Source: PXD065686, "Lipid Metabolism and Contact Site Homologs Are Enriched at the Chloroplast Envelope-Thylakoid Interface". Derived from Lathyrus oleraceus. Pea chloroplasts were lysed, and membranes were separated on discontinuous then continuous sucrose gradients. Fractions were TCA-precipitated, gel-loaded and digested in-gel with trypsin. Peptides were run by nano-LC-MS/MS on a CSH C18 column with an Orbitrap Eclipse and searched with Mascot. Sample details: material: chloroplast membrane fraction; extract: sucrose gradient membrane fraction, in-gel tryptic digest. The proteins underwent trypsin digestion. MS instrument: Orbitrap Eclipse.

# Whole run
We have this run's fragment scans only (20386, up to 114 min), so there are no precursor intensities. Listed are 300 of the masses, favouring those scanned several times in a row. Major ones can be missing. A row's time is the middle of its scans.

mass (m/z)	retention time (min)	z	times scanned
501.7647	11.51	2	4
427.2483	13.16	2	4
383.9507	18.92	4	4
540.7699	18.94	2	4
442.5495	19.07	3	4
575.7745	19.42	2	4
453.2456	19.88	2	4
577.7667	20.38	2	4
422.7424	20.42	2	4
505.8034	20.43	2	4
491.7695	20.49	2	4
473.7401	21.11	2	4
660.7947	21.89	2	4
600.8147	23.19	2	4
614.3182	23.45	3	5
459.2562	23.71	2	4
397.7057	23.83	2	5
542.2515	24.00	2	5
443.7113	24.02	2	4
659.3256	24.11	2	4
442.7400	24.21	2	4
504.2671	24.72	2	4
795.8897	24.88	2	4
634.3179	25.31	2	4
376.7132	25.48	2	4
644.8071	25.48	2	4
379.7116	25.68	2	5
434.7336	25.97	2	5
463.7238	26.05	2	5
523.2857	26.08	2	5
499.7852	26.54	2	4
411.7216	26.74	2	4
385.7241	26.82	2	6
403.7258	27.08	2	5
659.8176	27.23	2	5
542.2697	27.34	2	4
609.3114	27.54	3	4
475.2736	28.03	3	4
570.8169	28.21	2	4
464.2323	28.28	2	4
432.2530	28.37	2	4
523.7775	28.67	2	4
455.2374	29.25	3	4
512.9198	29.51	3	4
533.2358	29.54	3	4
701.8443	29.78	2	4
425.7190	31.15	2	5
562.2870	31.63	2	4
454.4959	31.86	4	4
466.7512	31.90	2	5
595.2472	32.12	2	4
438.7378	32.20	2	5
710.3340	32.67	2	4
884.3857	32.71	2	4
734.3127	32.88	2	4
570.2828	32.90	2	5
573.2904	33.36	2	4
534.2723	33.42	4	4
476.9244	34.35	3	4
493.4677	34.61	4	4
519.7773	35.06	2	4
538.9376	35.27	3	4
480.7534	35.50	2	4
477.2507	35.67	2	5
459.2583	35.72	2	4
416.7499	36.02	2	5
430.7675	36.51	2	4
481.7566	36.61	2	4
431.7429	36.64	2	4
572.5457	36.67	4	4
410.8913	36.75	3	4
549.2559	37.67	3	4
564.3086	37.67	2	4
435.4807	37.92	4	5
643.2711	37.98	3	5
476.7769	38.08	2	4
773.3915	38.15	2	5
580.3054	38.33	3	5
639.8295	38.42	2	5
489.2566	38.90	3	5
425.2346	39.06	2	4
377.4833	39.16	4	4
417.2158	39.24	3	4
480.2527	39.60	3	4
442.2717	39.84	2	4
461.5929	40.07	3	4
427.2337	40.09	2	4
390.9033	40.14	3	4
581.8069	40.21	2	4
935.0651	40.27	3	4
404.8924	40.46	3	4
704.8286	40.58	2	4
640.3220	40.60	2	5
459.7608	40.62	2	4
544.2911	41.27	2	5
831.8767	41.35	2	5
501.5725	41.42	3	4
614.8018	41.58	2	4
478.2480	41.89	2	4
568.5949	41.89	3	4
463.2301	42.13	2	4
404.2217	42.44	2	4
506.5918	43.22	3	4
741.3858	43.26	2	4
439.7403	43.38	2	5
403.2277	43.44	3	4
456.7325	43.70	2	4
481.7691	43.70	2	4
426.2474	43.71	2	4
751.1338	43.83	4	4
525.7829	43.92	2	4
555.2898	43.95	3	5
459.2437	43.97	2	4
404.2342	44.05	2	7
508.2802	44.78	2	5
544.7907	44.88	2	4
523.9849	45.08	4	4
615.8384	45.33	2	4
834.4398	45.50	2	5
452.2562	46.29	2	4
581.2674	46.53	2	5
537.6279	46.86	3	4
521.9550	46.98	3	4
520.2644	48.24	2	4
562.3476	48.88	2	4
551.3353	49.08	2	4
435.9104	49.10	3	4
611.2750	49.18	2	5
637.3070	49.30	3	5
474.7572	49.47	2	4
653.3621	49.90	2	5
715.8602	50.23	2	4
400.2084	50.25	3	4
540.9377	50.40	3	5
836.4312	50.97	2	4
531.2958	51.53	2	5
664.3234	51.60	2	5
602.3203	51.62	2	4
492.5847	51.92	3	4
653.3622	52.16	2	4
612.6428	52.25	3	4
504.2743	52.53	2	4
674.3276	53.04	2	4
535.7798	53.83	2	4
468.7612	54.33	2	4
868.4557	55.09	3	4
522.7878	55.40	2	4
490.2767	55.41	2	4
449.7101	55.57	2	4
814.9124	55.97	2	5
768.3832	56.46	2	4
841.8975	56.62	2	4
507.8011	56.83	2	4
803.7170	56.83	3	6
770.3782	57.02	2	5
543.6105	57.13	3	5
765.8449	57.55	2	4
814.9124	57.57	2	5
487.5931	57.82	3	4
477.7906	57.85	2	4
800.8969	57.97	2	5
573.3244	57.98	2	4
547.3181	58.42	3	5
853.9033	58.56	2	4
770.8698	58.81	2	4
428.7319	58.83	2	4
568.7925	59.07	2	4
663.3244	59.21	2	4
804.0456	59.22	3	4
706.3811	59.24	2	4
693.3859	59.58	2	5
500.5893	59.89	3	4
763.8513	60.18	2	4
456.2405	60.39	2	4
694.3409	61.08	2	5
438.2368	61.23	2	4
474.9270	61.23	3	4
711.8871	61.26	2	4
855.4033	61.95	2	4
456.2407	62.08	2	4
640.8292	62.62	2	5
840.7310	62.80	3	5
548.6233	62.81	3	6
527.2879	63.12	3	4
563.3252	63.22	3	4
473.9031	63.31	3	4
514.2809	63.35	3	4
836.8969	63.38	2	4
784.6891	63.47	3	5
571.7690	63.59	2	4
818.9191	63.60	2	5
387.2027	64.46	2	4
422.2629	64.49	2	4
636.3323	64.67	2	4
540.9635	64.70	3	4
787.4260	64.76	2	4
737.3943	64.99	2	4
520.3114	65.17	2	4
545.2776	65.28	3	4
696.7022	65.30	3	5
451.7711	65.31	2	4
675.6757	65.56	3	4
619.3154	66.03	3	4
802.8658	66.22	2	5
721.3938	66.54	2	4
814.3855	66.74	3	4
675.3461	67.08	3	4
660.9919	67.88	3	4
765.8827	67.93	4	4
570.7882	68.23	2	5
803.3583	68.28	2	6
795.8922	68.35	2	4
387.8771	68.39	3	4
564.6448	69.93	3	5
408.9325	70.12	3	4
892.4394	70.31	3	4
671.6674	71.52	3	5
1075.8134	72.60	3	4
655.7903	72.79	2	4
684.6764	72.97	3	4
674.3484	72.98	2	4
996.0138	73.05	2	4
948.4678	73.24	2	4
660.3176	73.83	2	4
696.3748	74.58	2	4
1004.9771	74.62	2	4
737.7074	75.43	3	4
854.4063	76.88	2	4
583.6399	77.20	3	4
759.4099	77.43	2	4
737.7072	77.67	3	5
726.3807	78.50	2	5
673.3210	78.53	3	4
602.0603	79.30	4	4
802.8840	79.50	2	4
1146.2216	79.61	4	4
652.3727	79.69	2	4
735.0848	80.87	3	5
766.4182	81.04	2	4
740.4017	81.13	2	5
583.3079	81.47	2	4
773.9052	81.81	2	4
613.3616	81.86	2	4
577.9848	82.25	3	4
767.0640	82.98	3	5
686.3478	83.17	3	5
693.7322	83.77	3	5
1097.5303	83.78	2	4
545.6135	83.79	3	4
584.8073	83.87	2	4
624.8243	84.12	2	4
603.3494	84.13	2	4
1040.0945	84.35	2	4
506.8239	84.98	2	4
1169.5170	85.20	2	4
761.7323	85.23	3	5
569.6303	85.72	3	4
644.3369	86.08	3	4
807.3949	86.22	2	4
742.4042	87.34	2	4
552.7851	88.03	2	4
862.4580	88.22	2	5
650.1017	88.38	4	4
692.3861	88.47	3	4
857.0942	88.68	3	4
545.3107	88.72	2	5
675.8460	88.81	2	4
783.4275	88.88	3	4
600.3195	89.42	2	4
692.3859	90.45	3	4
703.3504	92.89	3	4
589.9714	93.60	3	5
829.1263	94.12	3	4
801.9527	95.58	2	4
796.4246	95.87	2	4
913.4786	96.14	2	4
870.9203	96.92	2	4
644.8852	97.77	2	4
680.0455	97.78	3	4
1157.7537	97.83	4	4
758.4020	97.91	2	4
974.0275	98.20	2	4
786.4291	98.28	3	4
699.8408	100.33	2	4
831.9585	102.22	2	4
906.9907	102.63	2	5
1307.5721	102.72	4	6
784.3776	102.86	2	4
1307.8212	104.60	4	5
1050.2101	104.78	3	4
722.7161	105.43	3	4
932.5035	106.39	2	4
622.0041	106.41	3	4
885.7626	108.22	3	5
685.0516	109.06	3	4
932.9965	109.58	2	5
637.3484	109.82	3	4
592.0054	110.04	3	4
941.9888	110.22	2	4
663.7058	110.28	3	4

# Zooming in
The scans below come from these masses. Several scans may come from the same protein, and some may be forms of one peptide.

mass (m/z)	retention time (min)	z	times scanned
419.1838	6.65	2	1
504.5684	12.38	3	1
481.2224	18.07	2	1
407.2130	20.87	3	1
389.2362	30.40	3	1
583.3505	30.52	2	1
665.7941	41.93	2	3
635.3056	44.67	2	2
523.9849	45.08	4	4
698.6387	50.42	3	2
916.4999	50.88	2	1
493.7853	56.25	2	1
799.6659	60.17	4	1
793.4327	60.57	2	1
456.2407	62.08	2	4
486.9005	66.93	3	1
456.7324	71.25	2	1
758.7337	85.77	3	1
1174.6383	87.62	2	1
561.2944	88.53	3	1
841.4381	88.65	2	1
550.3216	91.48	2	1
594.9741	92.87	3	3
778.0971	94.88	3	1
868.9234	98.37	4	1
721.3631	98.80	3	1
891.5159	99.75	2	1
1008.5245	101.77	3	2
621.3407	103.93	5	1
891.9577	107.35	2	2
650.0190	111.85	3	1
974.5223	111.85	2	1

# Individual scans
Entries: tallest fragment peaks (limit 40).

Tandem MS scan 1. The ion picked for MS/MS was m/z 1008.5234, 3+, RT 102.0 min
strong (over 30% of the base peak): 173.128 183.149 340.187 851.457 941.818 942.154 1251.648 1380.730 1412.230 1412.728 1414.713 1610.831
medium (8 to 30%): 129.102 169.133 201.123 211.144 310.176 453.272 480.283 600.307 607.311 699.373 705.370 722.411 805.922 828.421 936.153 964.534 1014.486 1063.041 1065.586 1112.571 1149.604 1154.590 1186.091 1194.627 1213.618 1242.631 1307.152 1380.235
Ions assigned: y2 +YK = 310.176, y4 +GL = 480.283, y6 +EL = 722.411, y7 +E = 851.457, y8 +L = 964.534, y9 +T = 1065.586, y10 +E = 1194.627, y11 +G = 1251.648, y12 +Y = 1414.713, y14 +PV = 1610.831, y14²⁺ = 805.922, y19²⁺ = 1063.041, y20²⁺ +V = 1112.571, y21²⁺ +M(+15.99) = 1186.091, y22²⁺ +I = 1242.631, y23²⁺ +E = 1307.152, y25²⁺ +PL = 1412.230, y25³⁺ = 941.818, b2 +TV = 201.123, y1-H2O = 129.102, a2 = 173.128, internal PL-CO = 183.149, internal PL = 211.144, internal PLE = 340.187, internal PLEI = 453.272, internal PLEIM(+15.99) = 600.307, internal PLEIM(+15.99)V = 699.373, y25³⁺ isotope = 942.154, y25²⁺ isotope = 1412.728
Sequence: TVPLEIM(+15.99)VEGEKAPVYGETLEELGLYK (99%)
Protein: peptidylprolyl isomerase (KIW84_011487, A0A9D5BF26)

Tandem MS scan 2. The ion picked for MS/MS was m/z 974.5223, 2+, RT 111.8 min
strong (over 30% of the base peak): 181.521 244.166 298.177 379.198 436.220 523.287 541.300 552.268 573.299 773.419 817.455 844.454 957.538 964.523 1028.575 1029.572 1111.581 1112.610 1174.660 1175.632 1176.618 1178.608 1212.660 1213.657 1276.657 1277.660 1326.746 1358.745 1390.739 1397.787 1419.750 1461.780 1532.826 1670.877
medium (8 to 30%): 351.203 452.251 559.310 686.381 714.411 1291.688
Ions assigned: y2 +PK = 244.166, y6 = 573.299, y7 +L = 686.381, y8 +S = 773.419, y9 +A = 844.454, y10 +L = 957.538, y11 +A = 1028.575, y13 +TM(+15.99) = 1276.657, b6 = 559.310, b12 = 1175.632, y13-CH4SO = 1212.660, b3-H2O = 298.177, b6-H2O = 541.300, y11 isotope = 1029.572
Sequence: TTLTAALTM(+15.99)ALASLGNSAPK (90%)
Protein: a variant or close relative of Elongation factor Tu, chloroplastic (tufA, O24310)
Probable co-eluting peptide: EAPVGFTPPELDPNTPSPIFGGSTGGLLR/3 at m/z 975.16, with y9 = 817.455, y10 = 964.523, y12 = 1174.660, y14 = 1358.745

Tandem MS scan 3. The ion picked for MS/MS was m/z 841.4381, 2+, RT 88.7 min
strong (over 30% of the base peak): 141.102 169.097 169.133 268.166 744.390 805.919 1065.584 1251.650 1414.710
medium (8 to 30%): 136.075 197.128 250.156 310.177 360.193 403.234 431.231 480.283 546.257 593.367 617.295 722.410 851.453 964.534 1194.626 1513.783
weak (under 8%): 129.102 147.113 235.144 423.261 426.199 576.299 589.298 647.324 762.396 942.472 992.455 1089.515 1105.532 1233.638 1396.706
Compared with scan 1, the neutral mass is about 1341.69 Da lighter. The peaks in common include that scan's y6, y7, y8, y9, y10, y11, y12 and y14²⁺.
Ions assigned: y1 +K = 147.113, y2 +Y = 310.177, y3 +L = 423.261, y4 +G = 480.283, y5 +L = 593.367, y6 +E = 722.410, y7 +E = 851.453, y8 +L = 964.534, y9 +T = 1065.584, y10 +E = 1194.626, y11 +G = 1251.650, y12 +Y = 1414.710, y13 +V = 1513.783, y14²⁺ +P = 805.919, b2 +AP = 169.097, b3 +V = 268.166, b4 +Y = 431.231, b6 +GE = 617.295, b10 = 1089.515, y1-H2O = 129.102, y10-NH3²⁺ = 589.298, y11-H2O = 1233.638, y12-H2O = 1396.706, b3-H2O = 250.156, a2 = 141.102, a4 = 403.234, internal PV-CO = 169.133, internal PV = 197.128, internal PVY = 360.193, internal PVYGE = 546.257, imm(Y) = 136.075
Sequence: APVYGETLEELGLYK (99%)
Protein: peptidylprolyl isomerase (KIW84_011487, A0A9D5BF26)

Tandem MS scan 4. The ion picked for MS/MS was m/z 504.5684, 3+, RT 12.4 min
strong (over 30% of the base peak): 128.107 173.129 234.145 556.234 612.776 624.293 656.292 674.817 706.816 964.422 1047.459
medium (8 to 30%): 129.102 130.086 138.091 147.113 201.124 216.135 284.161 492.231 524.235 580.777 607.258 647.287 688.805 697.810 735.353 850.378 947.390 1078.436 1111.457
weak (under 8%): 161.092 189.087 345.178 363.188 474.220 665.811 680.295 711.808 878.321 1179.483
Ions assigned: y1 +K = 147.113, y2 +S = 234.145, y3 +E = 363.188, y4 +E = 492.231, y5 +D = 607.258, y6 +K = 735.353, y7 +D = 850.378, y8 +N = 964.422, y9 +M(+15.99) = 1111.457, y9²⁺ = 556.234, y10²⁺ +I = 612.776, y11²⁺ +S = 656.292, y12²⁺ +T = 706.816, b2 +VT = 201.124, y1-H2O = 129.102, y1-NH3 = 130.086, y2-H2O = 216.135, y3-H2O = 345.178, y4-H2O = 474.220, y8-NH3 = 947.390, y9-CH4SO = 1047.459, y9-CH4SO²⁺ = 524.235, y10-CH4SO²⁺ = 580.777, y11-CH4SO²⁺ = 624.293, y11-H2O²⁺ = 647.287, y12-CH4SO²⁺ = 674.817, y12-H2O²⁺ = 697.810, a2 = 173.129, internal TS-CO = 161.092, internal TS = 189.087
Sequence: VTSIM(+15.99)NDKDEESK (99%)
Protein: Elongation factor Tu, chloroplastic (tufA, O24310)

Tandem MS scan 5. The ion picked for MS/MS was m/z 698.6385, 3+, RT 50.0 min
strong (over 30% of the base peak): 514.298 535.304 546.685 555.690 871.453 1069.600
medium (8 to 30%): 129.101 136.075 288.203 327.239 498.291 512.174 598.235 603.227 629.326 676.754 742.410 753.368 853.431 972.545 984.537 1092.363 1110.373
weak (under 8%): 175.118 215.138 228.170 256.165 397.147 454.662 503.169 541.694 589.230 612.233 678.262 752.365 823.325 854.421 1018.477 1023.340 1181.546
Ions assigned: y1 +R = 175.118, y2 +L = 288.203, y4 +PE = 514.298, y5 +D = 629.326, y6 +I = 742.410, y7 +E = 871.453, y8 +I = 984.537, b6 = 678.262, b7²⁺ +D = 397.147, b8²⁺ +D = 454.662, b9 +D = 1023.340, b9²⁺ = 512.174, b10 +S = 1110.373, b10²⁺ = 555.690, b11²⁺ +I = 612.233, b12²⁺ +E = 676.754, y7-NH3 = 854.421, b9-H2O²⁺ = 503.169, b10-H2O = 1092.363, b10-H2O²⁺ = 546.685, b11-H2O²⁺ = 603.227
Sequence: SSNHN(+0.98)HDDDSIEIDPELR (50%); SSN(+0.98)HNHDDDSIEIDPELR (45%)
Protein: Uncharacterized protein (KIW84_076220, A0A9D4VXI3)

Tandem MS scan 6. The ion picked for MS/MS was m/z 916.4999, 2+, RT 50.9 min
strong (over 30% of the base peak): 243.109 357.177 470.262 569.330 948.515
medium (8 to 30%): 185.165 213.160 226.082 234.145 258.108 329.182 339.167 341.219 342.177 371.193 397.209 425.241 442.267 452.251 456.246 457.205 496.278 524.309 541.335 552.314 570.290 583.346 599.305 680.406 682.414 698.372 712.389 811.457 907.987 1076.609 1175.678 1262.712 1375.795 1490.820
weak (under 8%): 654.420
Ions assigned: y2 +SK = 234.145, y3 +Y = 397.209, y4 +V = 496.278, y9 = 948.515, y10 +K = 1076.609, y11 +V = 1175.678, y12 +S = 1262.712, y13 +I = 1375.795, y14 +D = 1490.820, b2 +NQ = 243.109, b3 +V = 342.177, b4 +D = 457.205, b5 +I = 570.290, b2-NH3 = 226.082, precursor-NH3²⁺ = 907.987, internal QVDI = 456.246, internal PGAQVV = 552.314
Sequence: NQVDISVKPGAQVVYSK (99%)
Protein: 20 kDa chaperonin, chloroplastic (KIW84_013778, A0A9D5GY82)

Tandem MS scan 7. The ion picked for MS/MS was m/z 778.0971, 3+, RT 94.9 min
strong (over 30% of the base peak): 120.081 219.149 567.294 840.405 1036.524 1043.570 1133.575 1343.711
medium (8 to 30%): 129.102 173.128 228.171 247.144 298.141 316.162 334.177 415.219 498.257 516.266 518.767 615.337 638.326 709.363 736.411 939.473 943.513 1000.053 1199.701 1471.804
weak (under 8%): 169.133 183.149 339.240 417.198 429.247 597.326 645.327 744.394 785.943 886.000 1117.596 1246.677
Ions assigned: y5 = 638.326, y6 +A = 709.363, y7 +M = 840.405, y8 +V = 939.473, y9 +P = 1036.524, y9²⁺ = 518.767, y10 +P = 1133.575, y10²⁺ = 567.294, y12 +PL = 1343.711, y13 +K = 1471.804, y13²⁺ = 736.411, y14²⁺ +V = 785.943, y16²⁺ +TV = 886.000, y17²⁺ +D = 943.513, y18²⁺ +I = 1000.053, y19²⁺ +S = 1043.570, b2 +VF = 247.144, b3 +S = 334.177, b11 = 1199.701, b3-H2O = 316.162, b4-H2O = 429.247, b6-H2O = 645.327, b7-H2O = 744.394, a2 = 219.149, internal VK = 228.171, internal KPL = 339.240, internal DTVV = 415.219, internal SIDT = 417.198, imm(F) = 120.081
Sequence: VFSIDTVVKPLPPVMAYNVSR (99%)
Protein: Uncharacterized protein (KIW84_076220, A0A9D4VXI3)

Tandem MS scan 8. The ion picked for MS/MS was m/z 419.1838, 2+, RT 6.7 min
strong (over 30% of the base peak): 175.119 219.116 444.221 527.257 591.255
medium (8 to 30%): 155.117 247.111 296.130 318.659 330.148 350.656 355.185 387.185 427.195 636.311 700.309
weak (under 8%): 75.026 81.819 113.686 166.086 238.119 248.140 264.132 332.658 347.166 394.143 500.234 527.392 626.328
Ions assigned: y1 +R = 175.119, y3 +GD = 347.166, y4 +P = 444.221, y5 +M(+15.99) = 591.255, y5²⁺ = 296.130, b2 +M(+15.99)V = 247.111, b3 +M(+15.99) = 394.143, y4-NH3 = 427.195, y5-CH4SO = 527.257, y5-CH4SO²⁺ = 264.132, y6-CH4SO = 626.328, b3-CH4SO = 330.148, a2 = 219.116, precursor-CH4SO²⁺ = 387.185
Sequence: M(+15.99)VM(+15.99)PGDR (99%)
Protein: Elongation factor Tu, chloroplastic (tufA, O24310)

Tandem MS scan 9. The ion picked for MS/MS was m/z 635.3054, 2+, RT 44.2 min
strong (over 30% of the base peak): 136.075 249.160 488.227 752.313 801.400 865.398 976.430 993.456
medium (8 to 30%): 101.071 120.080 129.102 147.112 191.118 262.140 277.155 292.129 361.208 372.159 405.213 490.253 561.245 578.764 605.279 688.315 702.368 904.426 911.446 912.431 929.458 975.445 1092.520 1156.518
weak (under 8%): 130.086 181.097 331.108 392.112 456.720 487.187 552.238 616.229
Ions assigned: y1 +K = 147.112, y2 +D = 262.140, y3 +V = 361.208, y4 +E = 490.253, y5 +D = 605.279, y6 +M(+15.99) = 752.313, y7 +L = 865.398, y8 +Q = 993.456, y9 +Y = 1156.518, y9²⁺ = 578.764, b2 +IY = 277.155, b3 +Q = 405.213, y1-H2O = 129.102, y1-NH3 = 130.086, y6-CH4SO = 688.315, y7-CH4SO = 801.400, y8-CH4SO = 929.458, y8-H2O = 975.445, y8-NH3 = 976.430, y8-H2O²⁺ = 488.227, y9-CH4SO = 1092.520, a2 = 249.160, internal YQ = 292.129, internal M(+15.99)DE = 392.112, imm(Q) = 101.071, imm(Y) = 136.075
Sequence: IYQLM(+15.99)DEVDK (99%)
Protein: Elongation factor Tu, chloroplastic (tufA, O24310)

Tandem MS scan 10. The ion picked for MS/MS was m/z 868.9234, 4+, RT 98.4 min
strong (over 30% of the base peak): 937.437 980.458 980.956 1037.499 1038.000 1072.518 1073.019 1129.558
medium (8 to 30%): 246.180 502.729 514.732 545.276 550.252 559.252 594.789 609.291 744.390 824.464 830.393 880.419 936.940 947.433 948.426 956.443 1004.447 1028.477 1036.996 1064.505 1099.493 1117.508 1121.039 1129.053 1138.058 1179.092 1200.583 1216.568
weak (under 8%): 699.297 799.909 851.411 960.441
Ions assigned: y2 +VK = 246.180, y8 = 947.433, y9 +G = 1004.447, y9²⁺ = 502.729, y11 +PV = 1200.583, y14²⁺ +LRE = 799.909, y16²⁺ +NC(+57.02) = 936.940, y17²⁺ +S = 980.458, y18²⁺ +I = 1036.996, y20²⁺ +IA = 1129.053, b8 = 830.393, b11 +ESA = 1117.508, b11²⁺ = 559.252, b12 +V = 1216.568, b20²⁺ = 1072.518, y18-NH3²⁺ = 1028.477, b7-H2O = 699.297, b10-H2O²⁺ = 514.732, b11-H2O = 1099.493, b11-H2O²⁺ = 550.252, y17²⁺ isotope = 980.956, b20²⁺ isotope = 1073.019
Sequence: EKGEDASIESAVIAISNC(+57.02)LREPVGPNNC(+57.02)SEVK (90%)
Protein: TPM domain-containing protein (KIW84_061990, A0A9D5A330)

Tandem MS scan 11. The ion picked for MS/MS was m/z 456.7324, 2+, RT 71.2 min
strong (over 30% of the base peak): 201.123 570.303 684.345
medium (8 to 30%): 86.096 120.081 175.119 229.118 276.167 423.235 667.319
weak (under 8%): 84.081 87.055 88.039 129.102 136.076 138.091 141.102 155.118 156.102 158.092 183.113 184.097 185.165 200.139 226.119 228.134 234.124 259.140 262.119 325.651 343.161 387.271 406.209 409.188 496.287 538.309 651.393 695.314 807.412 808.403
Ions assigned: y1 +R = 175.119, y2 +T = 276.167, y3 +F = 423.235, y4 +F = 570.303, y5 +N = 684.345, b2 +N(+0.98)L = 229.118, b3 +N = 343.161, y1-NH3 = 158.092, y2-NH3 = 259.140, y3-NH3 = 406.209, y5-NH3 = 667.319, a1 = 88.039, a2 = 201.123, internal LN-CO = 200.139, internal LN = 228.134, internal NF-CO = 234.124, internal NF = 262.119, internal NFF = 409.188, imm(L/I) = 86.096, imm(N) = 87.055, imm(F) = 120.081
Sequence: N(+0.98)LNFFTR (98%)
Protein: Uncharacterized protein (KIW84_076220, A0A9D4VXI3)

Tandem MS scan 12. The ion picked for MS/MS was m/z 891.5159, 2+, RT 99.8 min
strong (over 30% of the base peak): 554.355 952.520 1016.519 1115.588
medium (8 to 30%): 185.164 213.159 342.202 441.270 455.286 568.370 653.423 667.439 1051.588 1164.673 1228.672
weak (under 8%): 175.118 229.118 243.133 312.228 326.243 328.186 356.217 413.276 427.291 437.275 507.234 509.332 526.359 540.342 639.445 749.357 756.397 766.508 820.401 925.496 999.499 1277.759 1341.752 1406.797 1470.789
Ions assigned: y1 +R = 175.118, y4 +QGM(+15.99) = 507.234, y6 +IE = 749.357, y7 +A = 820.401, y9 +PV = 1016.519, y10 +V = 1115.588, y11 +I = 1228.672, y12 +L = 1341.752, y13 +E = 1470.789, b2 +IV = 213.159, b3 +V = 312.228, b4 +E = 441.270, b5 +L = 554.355, b6 +I = 667.439, b7 +V = 766.508, y7-CH4SO = 756.397, y9-CH4SO = 952.520, y9-NH3 = 999.499, y10-CH4SO = 1051.588, y11-CH4SO = 1164.673, y12-CH4SO = 1277.759, y13-CH4SO = 1406.797, a2 = 185.164, a4 = 413.276, a5 = 526.359, a6 = 639.445, internal VE = 229.118, internal EL = 243.133, internal LIV = 326.243, internal VVE = 328.186, internal VEL = 342.202, internal ELI = 356.217, internal VELI = 455.286
Sequence: IVVELIVPVAIEQGM(+15.99)R (99%)
Protein: Elongation factor Tu, chloroplastic (tufA, O24310)

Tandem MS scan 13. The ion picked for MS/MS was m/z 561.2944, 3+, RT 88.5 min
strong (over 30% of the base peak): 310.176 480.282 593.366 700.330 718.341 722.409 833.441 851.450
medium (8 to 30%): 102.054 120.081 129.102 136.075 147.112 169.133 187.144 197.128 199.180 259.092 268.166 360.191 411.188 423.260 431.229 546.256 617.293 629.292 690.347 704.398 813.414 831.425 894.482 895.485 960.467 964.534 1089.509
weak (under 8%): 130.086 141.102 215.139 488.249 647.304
The same neutral mass as scan 3, at another charge and at about the same time. Shared peaks include scan 3's y1, y2, y3, y4, y5, y6, y7 and y8.
Ions assigned: y1 +K = 147.112, y2 +Y = 310.176, y3 +L = 423.260, y4 +G = 480.282, y5 +L = 593.366, y6 +E = 722.409, y7 +E = 851.450, y8 +L = 964.534, b3 +APV = 268.166, b4 +Y = 431.229, b5 +G = 488.249, b6 +E = 617.293, b7 +T = 718.341, b8 +L = 831.425, b9 +E = 960.467, b10 +E = 1089.509, y1-H2O = 129.102, y1-NH3 = 130.086, y6-H2O = 704.398, y7-H2O = 833.441, b7-H2O = 700.330, b8-H2O = 813.414, a2 = 141.102, a7 = 690.347, internal PV-CO = 169.133, internal TL-CO = 187.144, internal PV = 197.128, internal TL = 215.139, internal EE = 259.092, internal PVY = 360.191, internal PVYGE = 546.256, internal PVYGET = 647.304, imm(E) = 102.054, imm(Y) = 136.075
Sequence: APVYGETLEELGLYK (95%)
Protein: peptidylprolyl isomerase (KIW84_011487, A0A9D5BF26)

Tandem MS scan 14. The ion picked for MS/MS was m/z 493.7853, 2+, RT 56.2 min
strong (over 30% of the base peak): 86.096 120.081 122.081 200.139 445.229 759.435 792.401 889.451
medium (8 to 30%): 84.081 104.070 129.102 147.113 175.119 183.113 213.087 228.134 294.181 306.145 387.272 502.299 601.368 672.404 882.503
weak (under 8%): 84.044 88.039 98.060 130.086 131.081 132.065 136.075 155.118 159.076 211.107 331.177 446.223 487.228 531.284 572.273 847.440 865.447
Ions assigned: y1 +R = 175.119, y3 +LV = 387.272, y4 +D = 502.299, y5 +V = 601.368, y6 +A = 672.404, y7 +S = 759.435, b2 +NL = 228.134, b2-NH3 = 211.107, a2 = 200.139, imm(L/I) = 86.096, imm(D) = 88.039
Sequence: NLSAVDLVR (99%)
Protein: Glutamyl-tRNA(Gln) amidotransferase subunit A, chloroplastic/mitochondrial (GATA, A0A9D4WUS3)

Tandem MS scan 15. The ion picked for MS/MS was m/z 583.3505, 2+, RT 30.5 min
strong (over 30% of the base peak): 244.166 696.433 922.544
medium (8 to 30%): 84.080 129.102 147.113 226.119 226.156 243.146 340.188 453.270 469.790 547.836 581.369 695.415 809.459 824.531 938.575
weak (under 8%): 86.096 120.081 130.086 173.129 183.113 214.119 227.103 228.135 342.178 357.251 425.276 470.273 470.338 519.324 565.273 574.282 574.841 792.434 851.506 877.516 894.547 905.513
Ions assigned: y1 +K = 147.113, y2 +P = 244.166, y3 +L = 357.251, y4 +L = 470.338, y6 +PE = 696.433, y7 +K = 824.531, y8 +N = 938.575, y8²⁺ = 469.790, y9²⁺ +V = 519.324, y10²⁺ +G = 547.836, b3 +AGV = 228.135, b4 +N = 342.178, b5 +K = 470.273, b8 +PEL = 809.459, b9 +L = 922.544, y1-H2O = 129.102, y1-NH3 = 130.086, y2-H2O = 226.156, y5-H2O = 581.369, b8-NH3 = 792.434, b9-NH3 = 905.513, a9 = 894.547, precursor-NH3²⁺ = 574.841, internal VN = 214.119, internal PE = 227.103, internal NK = 243.146, internal PEL = 340.188, internal PELL = 453.270, imm(K-NH3) = 84.080, imm(L/I) = 86.096
Sequence: AGVNKPELLPK (99%)
Protein: TPM domain-containing protein (KIW84_061990, A0A9D5A330)

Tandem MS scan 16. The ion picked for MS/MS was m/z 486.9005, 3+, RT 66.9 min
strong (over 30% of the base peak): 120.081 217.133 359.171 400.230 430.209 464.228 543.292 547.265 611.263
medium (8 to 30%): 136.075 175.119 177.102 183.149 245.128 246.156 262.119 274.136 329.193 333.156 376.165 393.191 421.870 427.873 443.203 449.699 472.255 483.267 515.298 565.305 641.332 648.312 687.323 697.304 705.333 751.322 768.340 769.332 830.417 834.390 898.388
Ions assigned: y1 +R = 175.119, y2 +A = 246.156, y3 +M(+15.99) = 393.191, y4 +A = 464.228, y5 +M(+15.99) = 611.263, y7 +GT = 769.332, b4 = 472.255, b5 +A = 543.292, y3-CH4SO = 329.193, y3-NH3 = 376.165, y4-CH4SO = 400.230, y5-CH4SO = 547.265, y6-CH4SO = 648.312, y7-CH4SO = 705.333, y7-H2O = 751.322, y8-H2O = 898.388, y8-H2O²⁺ = 449.699, b8-H2O = 830.417, a2 = 183.149, a5 = 515.298, internal PF-CO = 217.133, internal PF = 245.128, internal FN = 262.119, internal FNA = 333.156, internal PFN = 359.171, internal PFNA = 430.209, imm(F) = 120.081
Sequence: LPFNAFGTM(+15.99)AM(+15.99)AR (99%)
Protein: peptidylprolyl isomerase (KIW84_011487, A0A9D5BF26)

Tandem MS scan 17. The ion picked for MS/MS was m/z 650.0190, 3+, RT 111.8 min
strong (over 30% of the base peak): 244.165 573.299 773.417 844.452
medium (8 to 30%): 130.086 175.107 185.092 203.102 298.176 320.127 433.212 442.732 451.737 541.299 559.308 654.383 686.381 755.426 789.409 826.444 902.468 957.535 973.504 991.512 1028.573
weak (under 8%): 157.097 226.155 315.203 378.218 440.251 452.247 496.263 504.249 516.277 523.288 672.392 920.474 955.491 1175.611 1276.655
Same neutral mass as scan 2, at another charge and at about the same time. Recurring here: scan 2's y2, y6, y7, y8, y9, y10, y11 and y13.
Ions assigned: y2 +PK = 244.165, y3 +A = 315.203, y5 +NS = 516.277, y6 +G = 573.299, y7 +L = 686.381, y8 +S = 773.417, y9 +A = 844.452, y10 +L = 957.535, y11 +A = 1028.573, y13 +TM(+15.99) = 1276.655, b2 +TT = 203.102, b6 = 559.308, b7 +L = 672.392, b9 +TM(+15.99) = 920.474, b10 +A = 991.512, y1-NH3 = 130.086, y2-H2O = 226.155, y9-H2O = 826.444, b2-H2O = 185.092, b3-H2O = 298.176, b6-H2O = 541.299, b7-H2O = 654.383, b8-H2O = 755.426, b9-H2O = 902.468, b10-H2O = 973.504, a2 = 175.107, internal TM(+15.99)A = 320.127, internal ALTM(+15.99) = 433.212
Sequence: TTLTAALTM(+15.99)ALASLGNSAPK (99%)
Protein: a variant or close relative of Elongation factor Tu, chloroplastic (tufA, O24310)

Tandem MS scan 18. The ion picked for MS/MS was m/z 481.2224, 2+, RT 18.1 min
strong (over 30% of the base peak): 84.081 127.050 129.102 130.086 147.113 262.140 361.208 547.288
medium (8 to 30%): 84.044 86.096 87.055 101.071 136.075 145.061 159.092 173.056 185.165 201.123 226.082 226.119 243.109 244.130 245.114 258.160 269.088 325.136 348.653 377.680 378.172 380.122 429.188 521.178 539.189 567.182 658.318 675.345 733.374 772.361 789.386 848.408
Ions assigned: y1 +K = 147.113, y2 +D = 262.140, y3 +V = 361.208, y4 +W = 547.288, y5 +Q = 675.345, y6 +N = 789.386, b2 +GD = 173.056, y1-H2O = 129.102, y1-NH3 = 130.086, y2-H2O = 244.130, y2-NH3 = 245.114, y5-NH3 = 658.318, y6-NH3 = 772.361, b3-H2O = 269.088, a2 = 145.061, internal NQ = 243.109, internal NQW = 429.188, imm(Q-NH3) = 84.044, imm(K-NH3) = 84.081, imm(N) = 87.055, imm(Q) = 101.071, imm(W) = 159.092
Sequence: GDNQWVDK (99%)
Protein: Elongation factor Tu, chloroplastic (tufA, O24310) (or a close relative)

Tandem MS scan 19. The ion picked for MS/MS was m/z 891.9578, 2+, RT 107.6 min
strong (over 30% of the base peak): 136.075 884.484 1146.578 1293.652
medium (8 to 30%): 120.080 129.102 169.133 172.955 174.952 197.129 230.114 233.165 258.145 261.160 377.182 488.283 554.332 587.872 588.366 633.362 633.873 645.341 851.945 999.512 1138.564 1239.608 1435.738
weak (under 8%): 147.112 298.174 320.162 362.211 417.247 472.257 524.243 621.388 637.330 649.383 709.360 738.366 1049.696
Ions assigned: y1 +K = 147.112, y4 +AAQ = 417.247, y5 +A = 488.283, y9 = 884.484, y10 +D = 999.512, y11 +F = 1146.578, y12 +F = 1293.652, b2 +IF = 261.160, b3 +T = 362.211, b5 +QF = 637.330, y1-H2O = 129.102, y2-NH3 = 258.145, b4-H2O = 472.257, a2 = 233.165, internal TQ = 230.114, internal FTQ = 377.182, imm(F) = 120.080
Sequence: IFTQFFDPEGIAAAQK (99%)
Protein: Uncharacterized protein (KIW84_076220, A0A9D4VXI3)

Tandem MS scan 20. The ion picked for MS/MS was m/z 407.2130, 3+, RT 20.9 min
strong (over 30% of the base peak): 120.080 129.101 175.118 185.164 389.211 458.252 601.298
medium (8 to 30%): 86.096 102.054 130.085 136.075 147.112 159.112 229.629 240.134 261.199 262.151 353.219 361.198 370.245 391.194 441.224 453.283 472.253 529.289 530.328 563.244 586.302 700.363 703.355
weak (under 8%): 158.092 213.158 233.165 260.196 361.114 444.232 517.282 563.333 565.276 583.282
Ions assigned: y1 +R = 175.118, y2 +W = 361.198, y3 +P = 458.252, y3²⁺ = 229.629, y4 +A = 529.289, y6 +SS = 703.355, b3 +KQL = 370.245, b4 +M(+15.99) = 517.282, y1-NH3 = 158.092, y3-NH3 = 441.224, b2-NH3 = 240.134, b2-H2O²⁺ = 120.080, b3-NH3 = 353.219, b4-CH4SO = 453.283, b5-H2O = 586.302, imm(L/I) = 86.096
Sequence: KQLM(+15.99)SSAPWR (99%)
Protein: Uncharacterized protein (KIW84_076220, A0A9D4VXI3)

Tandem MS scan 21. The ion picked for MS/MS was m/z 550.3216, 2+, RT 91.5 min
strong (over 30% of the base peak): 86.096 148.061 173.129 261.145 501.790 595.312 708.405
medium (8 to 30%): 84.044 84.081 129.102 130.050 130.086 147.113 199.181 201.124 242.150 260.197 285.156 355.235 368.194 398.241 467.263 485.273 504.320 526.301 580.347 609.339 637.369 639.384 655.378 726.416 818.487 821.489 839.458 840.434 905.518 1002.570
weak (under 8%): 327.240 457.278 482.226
Ions assigned: y1 +E = 148.061, y2 +I = 261.145, b2 +TV = 201.124, b6 = 485.273, b8 +IG = 655.378, b9 +A = 726.416, y1-H2O = 130.050, b5-H2O = 368.194, b6-H2O = 467.263, b7-H2O = 580.347, b8-H2O = 637.369, b9-H2O = 708.405, b10-H2O = 821.489, a2 = 173.129, a6 = 457.278, internal IGA = 242.150, internal VGAG = 285.156, internal IGAI = 355.235, imm(E-H2O) = 84.044, imm(L/I) = 86.096
Sequence: TVGAGVIGAIIE (99%)
Protein: Elongation factor Tu, chloroplastic (tufA, O24310)

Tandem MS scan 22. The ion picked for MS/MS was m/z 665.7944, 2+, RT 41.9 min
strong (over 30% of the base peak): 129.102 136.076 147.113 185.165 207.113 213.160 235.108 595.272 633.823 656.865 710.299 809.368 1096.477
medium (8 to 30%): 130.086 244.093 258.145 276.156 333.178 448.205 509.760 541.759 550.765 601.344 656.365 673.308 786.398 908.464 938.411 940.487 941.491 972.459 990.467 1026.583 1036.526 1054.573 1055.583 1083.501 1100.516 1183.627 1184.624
Ions assigned: y1 +K = 147.113, y2 +E = 276.156, y3 +G = 333.178, y4 +N(+0.98) = 448.205, y5 +F = 595.272, y6 +D = 710.299, y7 +V = 809.368, y8 +E = 938.411, y10 +GT = 1096.477, b2 +YA = 235.108, y1-H2O = 129.102, y1-NH3 = 130.086, y2-H2O = 258.145, a2 = 207.113, imm(Y) = 136.076
Sequence: YAGTEVDFN(+0.98)GEK (99%)
Protein: 20 kDa chaperonin, chloroplastic (KIW84_013778, A0A9D5GY82)

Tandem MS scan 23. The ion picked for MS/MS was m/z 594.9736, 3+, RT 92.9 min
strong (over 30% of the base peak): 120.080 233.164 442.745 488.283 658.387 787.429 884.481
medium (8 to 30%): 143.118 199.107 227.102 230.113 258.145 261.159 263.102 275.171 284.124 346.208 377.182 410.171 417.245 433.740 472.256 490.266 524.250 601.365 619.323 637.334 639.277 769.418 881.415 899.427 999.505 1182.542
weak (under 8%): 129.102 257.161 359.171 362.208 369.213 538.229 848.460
The same neutral mass as scan 19, at another charge, but 15 min earlier. Shared peaks include scan 19's b2, b3, b5, y4, y5, y9 and y10.
Ions assigned: y2 +QK = 275.171, y3 +A = 346.208, y4 +A = 417.245, y5 +A = 488.283, y6 +I = 601.365, y7 +G = 658.387, y8 +E = 787.429, y9 +P = 884.481, y9²⁺ = 442.745, y10 +D = 999.505, b2 +IF = 261.159, b3 +T = 362.208, b4 +Q = 490.266, b5 +F = 637.334, b7 +FD = 899.427, b10 +PEG = 1182.542, y1-H2O = 129.102, y2-H2O = 257.161, y2-NH3 = 258.145, y8-H2O = 769.418, y9-H2O²⁺ = 433.740, b4-H2O = 472.256, b5-H2O = 619.323, b7-H2O = 881.415, a2 = 233.164, internal PE-CO = 199.107, internal PE = 227.102, internal TQ = 230.113, internal FD = 263.102, internal PEG = 284.124, internal FTQ-H2O = 359.171, internal FTQ = 377.182, internal FFD = 410.171, internal FTQF = 524.250, internal QFFD = 538.229, imm(F) = 120.080
Sequence: IFTQFFDPEGIAAAQK (99%)
Protein: Uncharacterized protein (KIW84_076220, A0A9D4VXI3)

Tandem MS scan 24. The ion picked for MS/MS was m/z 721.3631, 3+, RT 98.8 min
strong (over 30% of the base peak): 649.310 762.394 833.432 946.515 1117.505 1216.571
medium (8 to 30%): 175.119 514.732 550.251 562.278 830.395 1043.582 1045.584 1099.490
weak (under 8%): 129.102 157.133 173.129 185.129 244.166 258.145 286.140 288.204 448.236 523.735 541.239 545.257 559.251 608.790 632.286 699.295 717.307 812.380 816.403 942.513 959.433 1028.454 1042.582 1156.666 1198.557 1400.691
Relative to scan 10, the neutral mass is about 1310.60 Da lighter. Recurring here: scan 10's b8, b11, b11²⁺ and b12.
Ions assigned: y1 +R = 175.119, y2 +L = 288.204, y3 +C(+57.02) = 448.236, y4 +N = 562.278, y5 +S = 649.310, y6 +I = 762.394, y7 +A = 833.432, y8 +I = 946.515, y9 +V = 1045.584, b2 +EK = 258.145, b7 = 717.307, b8 +I = 830.395, b9 +E = 959.433, b10²⁺ +S = 523.735, b11 +A = 1117.505, b11²⁺ = 559.251, b12 +V = 1216.571, b12²⁺ = 608.790, b14 +IA = 1400.691, y5-NH3 = 632.286, y7-NH3 = 816.403, b7-H2O = 699.295, b8-H2O = 812.380, b10-H2O = 1028.454, b10-H2O²⁺ = 514.732, b11-H2O = 1099.490, b11-H2O²⁺ = 550.251, b12-H2O = 1198.557, internal IA-CO = 157.133, internal IA = 185.129
Sequence: EKGEDASIESAVIAISNC(+57.02)LR (99%)
Protein: TPM domain-containing protein (KIW84_061990, A0A9D5A330)

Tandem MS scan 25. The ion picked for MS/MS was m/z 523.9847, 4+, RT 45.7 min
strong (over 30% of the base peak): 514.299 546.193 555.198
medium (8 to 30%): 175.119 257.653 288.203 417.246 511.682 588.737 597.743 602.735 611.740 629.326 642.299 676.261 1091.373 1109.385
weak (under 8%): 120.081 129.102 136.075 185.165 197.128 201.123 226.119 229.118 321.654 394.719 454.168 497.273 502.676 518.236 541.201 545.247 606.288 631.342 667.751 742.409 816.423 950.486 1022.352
Ions assigned: y1 +R = 175.119, y2 +L = 288.203, y3 +E = 417.246, y4 +P = 514.299, y4²⁺ = 257.653, y5 +D = 629.326, y6 +I = 742.409, b8²⁺ = 454.168, b9 +D = 1022.352, b9²⁺ = 511.682, b10 +S = 1109.385, b10²⁺ = 555.198, b11²⁺ +I = 611.740, b12²⁺ +E = 676.261, y4-NH3 = 497.273, b9-H2O²⁺ = 502.676, b10-H2O = 1091.373, b10-H2O²⁺ = 546.193, b11-H2O²⁺ = 602.735, b12-NH3²⁺ = 667.751, internal SI = 201.123, internal ID = 229.118
Sequence: SSNHNHDDDSIEIDPELR (99%)
Protein: Uncharacterized protein (KIW84_076220, A0A9D4VXI3)

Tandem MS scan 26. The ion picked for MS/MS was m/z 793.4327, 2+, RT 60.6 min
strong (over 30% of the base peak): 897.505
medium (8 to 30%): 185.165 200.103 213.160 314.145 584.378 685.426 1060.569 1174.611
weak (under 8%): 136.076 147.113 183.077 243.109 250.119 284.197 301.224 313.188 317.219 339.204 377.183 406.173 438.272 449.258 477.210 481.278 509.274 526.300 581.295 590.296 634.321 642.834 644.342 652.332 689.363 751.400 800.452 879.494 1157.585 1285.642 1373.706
Ions assigned: y1 +K = 147.113, y3 +AV = 317.219, y6 +PGL = 584.378, y7 +T = 685.426, y8 +D = 800.452, y9 +P = 897.505, y9²⁺ = 449.258, y10 +Y = 1060.569, y11 +N = 1174.611, y13 +AQ = 1373.706, b2 +VL = 213.160, b3 +A = 284.197, b5 +QN = 526.300, b6 +Y = 689.363, y9-H2O = 879.494, y11-NH3 = 1157.585, y12-NH3 = 1285.642, y12-H2O²⁺ = 642.834, b5-NH3 = 509.274, a2 = 185.165, internal AQ = 200.103, internal QN = 243.109, internal LAQ = 313.188, internal AQN = 314.145, internal PGLA = 339.204, internal QNY = 406.173, internal PGLAV = 438.272, internal AQNY = 477.210, internal PDTPGL = 581.295, imm(Y) = 136.076
Sequence: VLAQNYPDTPGLAVK (99%)
Protein: TPM domain-containing protein (KIW84_061990, A0A9D5A330)

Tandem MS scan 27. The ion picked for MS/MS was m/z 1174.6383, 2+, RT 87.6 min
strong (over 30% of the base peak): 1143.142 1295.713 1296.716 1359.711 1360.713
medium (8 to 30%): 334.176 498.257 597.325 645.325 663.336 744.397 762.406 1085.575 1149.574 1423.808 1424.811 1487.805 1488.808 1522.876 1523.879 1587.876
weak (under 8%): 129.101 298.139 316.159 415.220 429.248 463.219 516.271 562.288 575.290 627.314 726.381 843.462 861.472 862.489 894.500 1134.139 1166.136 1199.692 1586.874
Against scan 7, this peptide measures about 15.99 Da heavier. Recurring here: scan 7's b3. Moved by the same mass, divided by the ion's charge: that scan's y10 to 1149.574, y10²⁺ to 575.290, y12 to 1359.711, y13 to 1487.805.
Ions assigned: y10 = 1149.574, y10²⁺ = 575.290, y12 +PL = 1359.711, y13 +K = 1487.805, y14 +V = 1586.874, b3 +VFS = 334.176, b5 +ID = 562.288, b6 +T = 663.336, b7 +V = 762.406, b8 +V = 861.472, y10-CH4SO = 1085.575, y12-CH4SO = 1295.713, y13-CH4SO = 1423.808, y14-CH4SO = 1522.876, b4-H2O = 429.248, b6-H2O = 645.325, internal DTVV = 415.220, internal FSID = 463.219, y12-CH4SO isotope = 1296.716, y12 isotope = 1360.713, y13-CH4SO isotope = 1424.811, y13 isotope = 1488.808, y14 isotope = 1587.876
Sequence: VFSIDTVVKPLPPVM(+15.99)AYNVSR (90%)
Protein: Uncharacterized protein (KIW84_076220, A0A9D4VXI3)

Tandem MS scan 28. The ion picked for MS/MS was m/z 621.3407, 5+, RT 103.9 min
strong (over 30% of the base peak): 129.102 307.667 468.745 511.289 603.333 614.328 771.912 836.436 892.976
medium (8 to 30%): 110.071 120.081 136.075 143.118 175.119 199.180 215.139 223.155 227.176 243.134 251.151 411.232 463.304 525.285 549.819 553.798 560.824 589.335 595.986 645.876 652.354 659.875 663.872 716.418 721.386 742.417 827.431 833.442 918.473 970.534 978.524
Ions assigned: y1 +R = 175.119, y5 = 614.328, y5²⁺ = 307.667, y6 +K = 742.417, y8 +DL = 970.534, y9²⁺ +K = 549.819, y11²⁺ +DI = 663.872, y12²⁺ +D = 721.386, y13²⁺ +T = 771.912, y14²⁺ +E = 836.436, y15²⁺ +L = 892.976, y17³⁺ +GI = 652.354, b2 +HL = 251.151, b4 +IV = 463.304, b7²⁺ +KDD = 411.232, b8²⁺ +D = 468.745, b9²⁺ +I = 525.285, b11²⁺ +VG = 603.333, b12²⁺ +I = 659.875, b13²⁺ +L = 716.418, y14-H2O²⁺ = 827.431, b8-H2O = 918.473, a2 = 223.155, internal LI-CO = 199.180, internal LE-CO = 215.139, internal LI = 227.176, internal LE = 243.134, imm(H) = 110.071
Sequence: HLIVKDDDIVGILETDDIKDLKPLNDR (99%)
Protein: 20 kDa chaperonin, chloroplastic (KIW84_013778, A0A9D5GY82)

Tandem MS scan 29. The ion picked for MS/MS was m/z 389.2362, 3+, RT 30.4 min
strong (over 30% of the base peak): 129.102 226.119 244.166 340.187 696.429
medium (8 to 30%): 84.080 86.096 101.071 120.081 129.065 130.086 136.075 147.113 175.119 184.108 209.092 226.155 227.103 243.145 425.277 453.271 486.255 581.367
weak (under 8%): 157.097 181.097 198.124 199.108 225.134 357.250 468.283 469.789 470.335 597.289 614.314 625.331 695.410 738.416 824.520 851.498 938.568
Same neutral mass as scan 15, at another charge and at about the same time. The peaks in common include that scan's y1, y2, y3, y4, y6, y7, y8 and y8²⁺.
Ions assigned: y1 +K = 147.113, y2 +P = 244.166, y3 +L = 357.250, y4 +L = 470.335, y6 +PE = 696.429, y7 +K = 824.520, y8 +N = 938.568, y8²⁺ = 469.789, b2 +AG = 129.065, y1-H2O = 129.102, y1-NH3 = 130.086, y2-H2O = 226.155, y5-H2O = 581.367, a2 = 101.071, internal PEL = 340.187, internal PELL = 453.271, internal KPEL = 468.283, imm(K-NH3) = 84.080, imm(L/I) = 86.096
Sequence: AGVNKPELLPK (99%)
Protein: TPM domain-containing protein (KIW84_061990, A0A9D5A330)

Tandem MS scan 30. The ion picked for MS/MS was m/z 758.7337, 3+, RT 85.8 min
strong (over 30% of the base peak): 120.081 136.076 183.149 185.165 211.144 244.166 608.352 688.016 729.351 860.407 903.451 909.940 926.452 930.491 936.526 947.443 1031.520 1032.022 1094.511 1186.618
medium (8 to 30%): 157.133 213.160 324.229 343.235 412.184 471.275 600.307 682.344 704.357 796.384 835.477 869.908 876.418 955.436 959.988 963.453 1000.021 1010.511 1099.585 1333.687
Ions assigned: y2 +PK = 244.166, y3 +V = 343.235, y5 +HQ = 608.352, y7 +NI = 835.477, y8 +T = 936.526, y9 +Y = 1099.585, y10 +S = 1186.618, y11 +F = 1333.687, y13²⁺ +EE = 796.384, y14²⁺ +M(+15.99) = 869.908, y15²⁺ +L = 926.452, y17²⁺ +PL = 1031.520, y17³⁺ = 688.016, b2 +IV = 213.160, a2 = 185.165, internal PL-CO = 183.149, internal PL = 211.144, internal PLL = 324.229, internal PLLM(+15.99)E = 600.307, internal PLLM(+15.99)EE = 729.351, imm(F) = 120.081, imm(Y) = 136.076, y17²⁺ isotope = 1032.022
Sequence: IVPLLM(+15.99)EEFSYTNIHQVPK (99%)
Protein: Large ribosomal subunit protein uL5c (KIW84_033537, A0A9D4XXV9)

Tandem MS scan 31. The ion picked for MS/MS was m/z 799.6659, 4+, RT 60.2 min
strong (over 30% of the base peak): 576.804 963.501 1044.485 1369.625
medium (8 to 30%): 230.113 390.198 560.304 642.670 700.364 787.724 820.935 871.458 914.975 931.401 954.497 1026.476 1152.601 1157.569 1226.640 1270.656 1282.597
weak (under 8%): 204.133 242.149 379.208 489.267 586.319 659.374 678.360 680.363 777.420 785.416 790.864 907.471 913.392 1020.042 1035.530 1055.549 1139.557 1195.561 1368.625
Ions assigned: y2 +GK = 204.133, y4 +GE = 390.198, y5 +V = 489.267, y6 +A = 560.304, y7 +V = 659.374, y13 = 1226.640, y16²⁺ +QSK = 785.416, y17²⁺ +A = 820.935, y18²⁺ +T = 871.458, y19²⁺ +S = 914.975, y20²⁺ +P = 963.501, y20³⁺ = 642.670, y21²⁺ +L = 1020.042, y21³⁺ = 680.363, b9 = 931.401, b10 +I = 1044.485, b11 +L = 1157.569, b12 +L = 1270.656, y20-H2O²⁺ = 954.497, b9-H2O = 913.392, b10-H2O = 1026.476, b11-H2O = 1139.557
Sequence: EAEEKTEGGILLPSTAQSKPQGGEVVAVGEGK (90%)
Protein: 20 kDa chaperonin, chloroplastic (KIW84_013778, A0A9D5GY82)

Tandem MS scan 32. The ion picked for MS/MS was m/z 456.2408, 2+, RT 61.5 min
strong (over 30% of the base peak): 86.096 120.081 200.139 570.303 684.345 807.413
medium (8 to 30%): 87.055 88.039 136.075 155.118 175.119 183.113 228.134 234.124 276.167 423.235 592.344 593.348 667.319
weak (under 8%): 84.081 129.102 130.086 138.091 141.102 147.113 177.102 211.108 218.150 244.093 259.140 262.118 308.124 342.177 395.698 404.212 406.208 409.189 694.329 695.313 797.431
Compared with scan 11, this peptide measures about 0.98 Da lighter. The peaks in common include that scan's y1, y2, y3, y4 and y5. Moved by the same mass: that scan's b2 to 228.134, b3 to 342.177.
Ions assigned: y1 +R = 175.119, y2 +T = 276.167, y3 +F = 423.235, y4 +F = 570.303, y5 +N = 684.345, y6 +L = 797.431, b2 +NL = 228.134, b3 +N = 342.177, y2-NH3 = 259.140, y3-NH3 = 406.208, y5-NH3 = 667.319, b2-NH3 = 211.108, a1 = 87.055, a2 = 200.139, internal NF-CO = 234.124, internal NF = 262.118, internal NFF = 409.189, imm(L/I) = 86.096, imm(F) = 120.081
Sequence: NLNFFTR (99%)
Protein: Uncharacterized protein (KIW84_076220, A0A9D4VXI3)

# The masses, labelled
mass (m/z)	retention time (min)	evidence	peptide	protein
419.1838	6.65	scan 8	M(+15.99)VM(+15.99)PGDR	tufA
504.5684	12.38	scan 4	VTSIM(+15.99)NDKDEESK	tufA
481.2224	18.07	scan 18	GDNQWVDK	tufA (or a close relative)
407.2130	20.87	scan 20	KQLM(+15.99)SSAPWR	Uncharacterized protein (A0A9D4VXI3)
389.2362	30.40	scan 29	AGVNKPELLPK	TPM domain-containing protein (A0A9D5A330)
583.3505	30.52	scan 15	AGVNKPELLPK	TPM domain-containing protein (A0A9D5A330)
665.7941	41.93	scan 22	YAGTEVDFN(+0.98)GEK	20 kDa chaperonin, chloroplastic (A0A9D5GY82)
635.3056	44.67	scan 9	IYQLM(+15.99)DEVDK	tufA
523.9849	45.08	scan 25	SSNHNHDDDSIEIDPELR	Uncharacterized protein (A0A9D4VXI3)
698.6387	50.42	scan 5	SSNHN(+0.98)HDDDSIEIDPELR (site uncertain)	Uncharacterized protein (A0A9D4VXI3)
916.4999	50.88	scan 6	NQVDISVKPGAQVVYSK	20 kDa chaperonin, chloroplastic (A0A9D5GY82)
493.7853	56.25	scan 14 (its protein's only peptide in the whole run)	NLSAVDLVR	GATA (rests on one peptide)
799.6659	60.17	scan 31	EAEEKTEGGILLPSTAQSKPQGGEVVAVGEGK	20 kDa chaperonin, chloroplastic (A0A9D5GY82)
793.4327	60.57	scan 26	VLAQNYPDTPGLAVK	TPM domain-containing protein (A0A9D5A330)
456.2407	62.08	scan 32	NLNFFTR	Uncharacterized protein (A0A9D4VXI3)
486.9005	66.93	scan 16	LPFNAFGTM(+15.99)AM(+15.99)AR	peptidylprolyl isomerase (A0A9D5BF26)
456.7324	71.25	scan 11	N(+0.98)LNFFTR	Uncharacterized protein (A0A9D4VXI3)
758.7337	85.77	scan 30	IVPLLM(+15.99)EEFSYTNIHQVPK	Large ribosomal subunit protein uL5c (A0A9D4XXV9)
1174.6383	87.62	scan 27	VFSIDTVVKPLPPVM(+15.99)AYNVSR	Uncharacterized protein (A0A9D4VXI3)
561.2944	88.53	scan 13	APVYGETLEELGLYK	peptidylprolyl isomerase (A0A9D5BF26)
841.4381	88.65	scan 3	APVYGETLEELGLYK	peptidylprolyl isomerase (A0A9D5BF26)
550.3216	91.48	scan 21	TVGAGVIGAIIE	tufA
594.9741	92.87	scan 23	IFTQFFDPEGIAAAQK	Uncharacterized protein (A0A9D4VXI3)
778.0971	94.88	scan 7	VFSIDTVVKPLPPVMAYNVSR	Uncharacterized protein (A0A9D4VXI3)
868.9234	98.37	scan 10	EKGEDASIESAVIAISNC(+57.02)LREPVGPNNC(+57.02)SEVK	TPM domain-containing protein (A0A9D5A330)
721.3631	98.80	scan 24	EKGEDASIESAVIAISNC(+57.02)LR	TPM domain-containing protein (A0A9D5A330)
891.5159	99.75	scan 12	IVVELIVPVAIEQGM(+15.99)R	tufA
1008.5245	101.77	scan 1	TVPLEIM(+15.99)VEGEKAPVYGETLEELGLYK	peptidylprolyl isomerase (A0A9D5BF26)
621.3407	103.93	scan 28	HLIVKDDDIVGILETDDIKDLKPLNDR	20 kDa chaperonin, chloroplastic (A0A9D5GY82)
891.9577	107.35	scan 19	IFTQFFDPEGIAAAQK	Uncharacterized protein (A0A9D4VXI3)
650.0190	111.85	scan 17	TTLTAALTM(+15.99)ALASLGNSAPK	a variant or close relative of tufA
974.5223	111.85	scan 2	TTLTAALTM(+15.99)ALASLGNSAPK	a variant or close relative of tufA

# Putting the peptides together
- Scans 1, 3, 13 and 16: 3 peptides of peptidylprolyl isomerase (KIW84_011487, A0A9D5BF26). These scans cover residues 334-360 and 365-377 of its 453 residues.
- Scans 2, 4, 8, 9, 12, 17, 18 and 21: 7 peptides of Elongation factor Tu, chloroplastic (tufA, O24310) or of its close relatives.
- Scans 5, 7, 11, 19, 20, 23, 25, 27 and 32: 5 peptides of Uncharacterized protein (KIW84_076220, A0A9D4VXI3). These scans cover residues 7-16, 48-65 and 78-121 of its 135 residues.
- Scans 6, 22, 28 and 31: 4 peptides of 20 kDa chaperonin, chloroplastic (KIW84_013778, A0A9D5GY82). These scans cover residues 76-107 and 112-167 of its 254 residues.
- Scans 10, 15, 24, 26 and 29: 4 peptides of TPM domain-containing protein (KIW84_061990, A0A9D5A330). These scans cover residues 96-106, 143-157 and 211-242 of its 242 residues.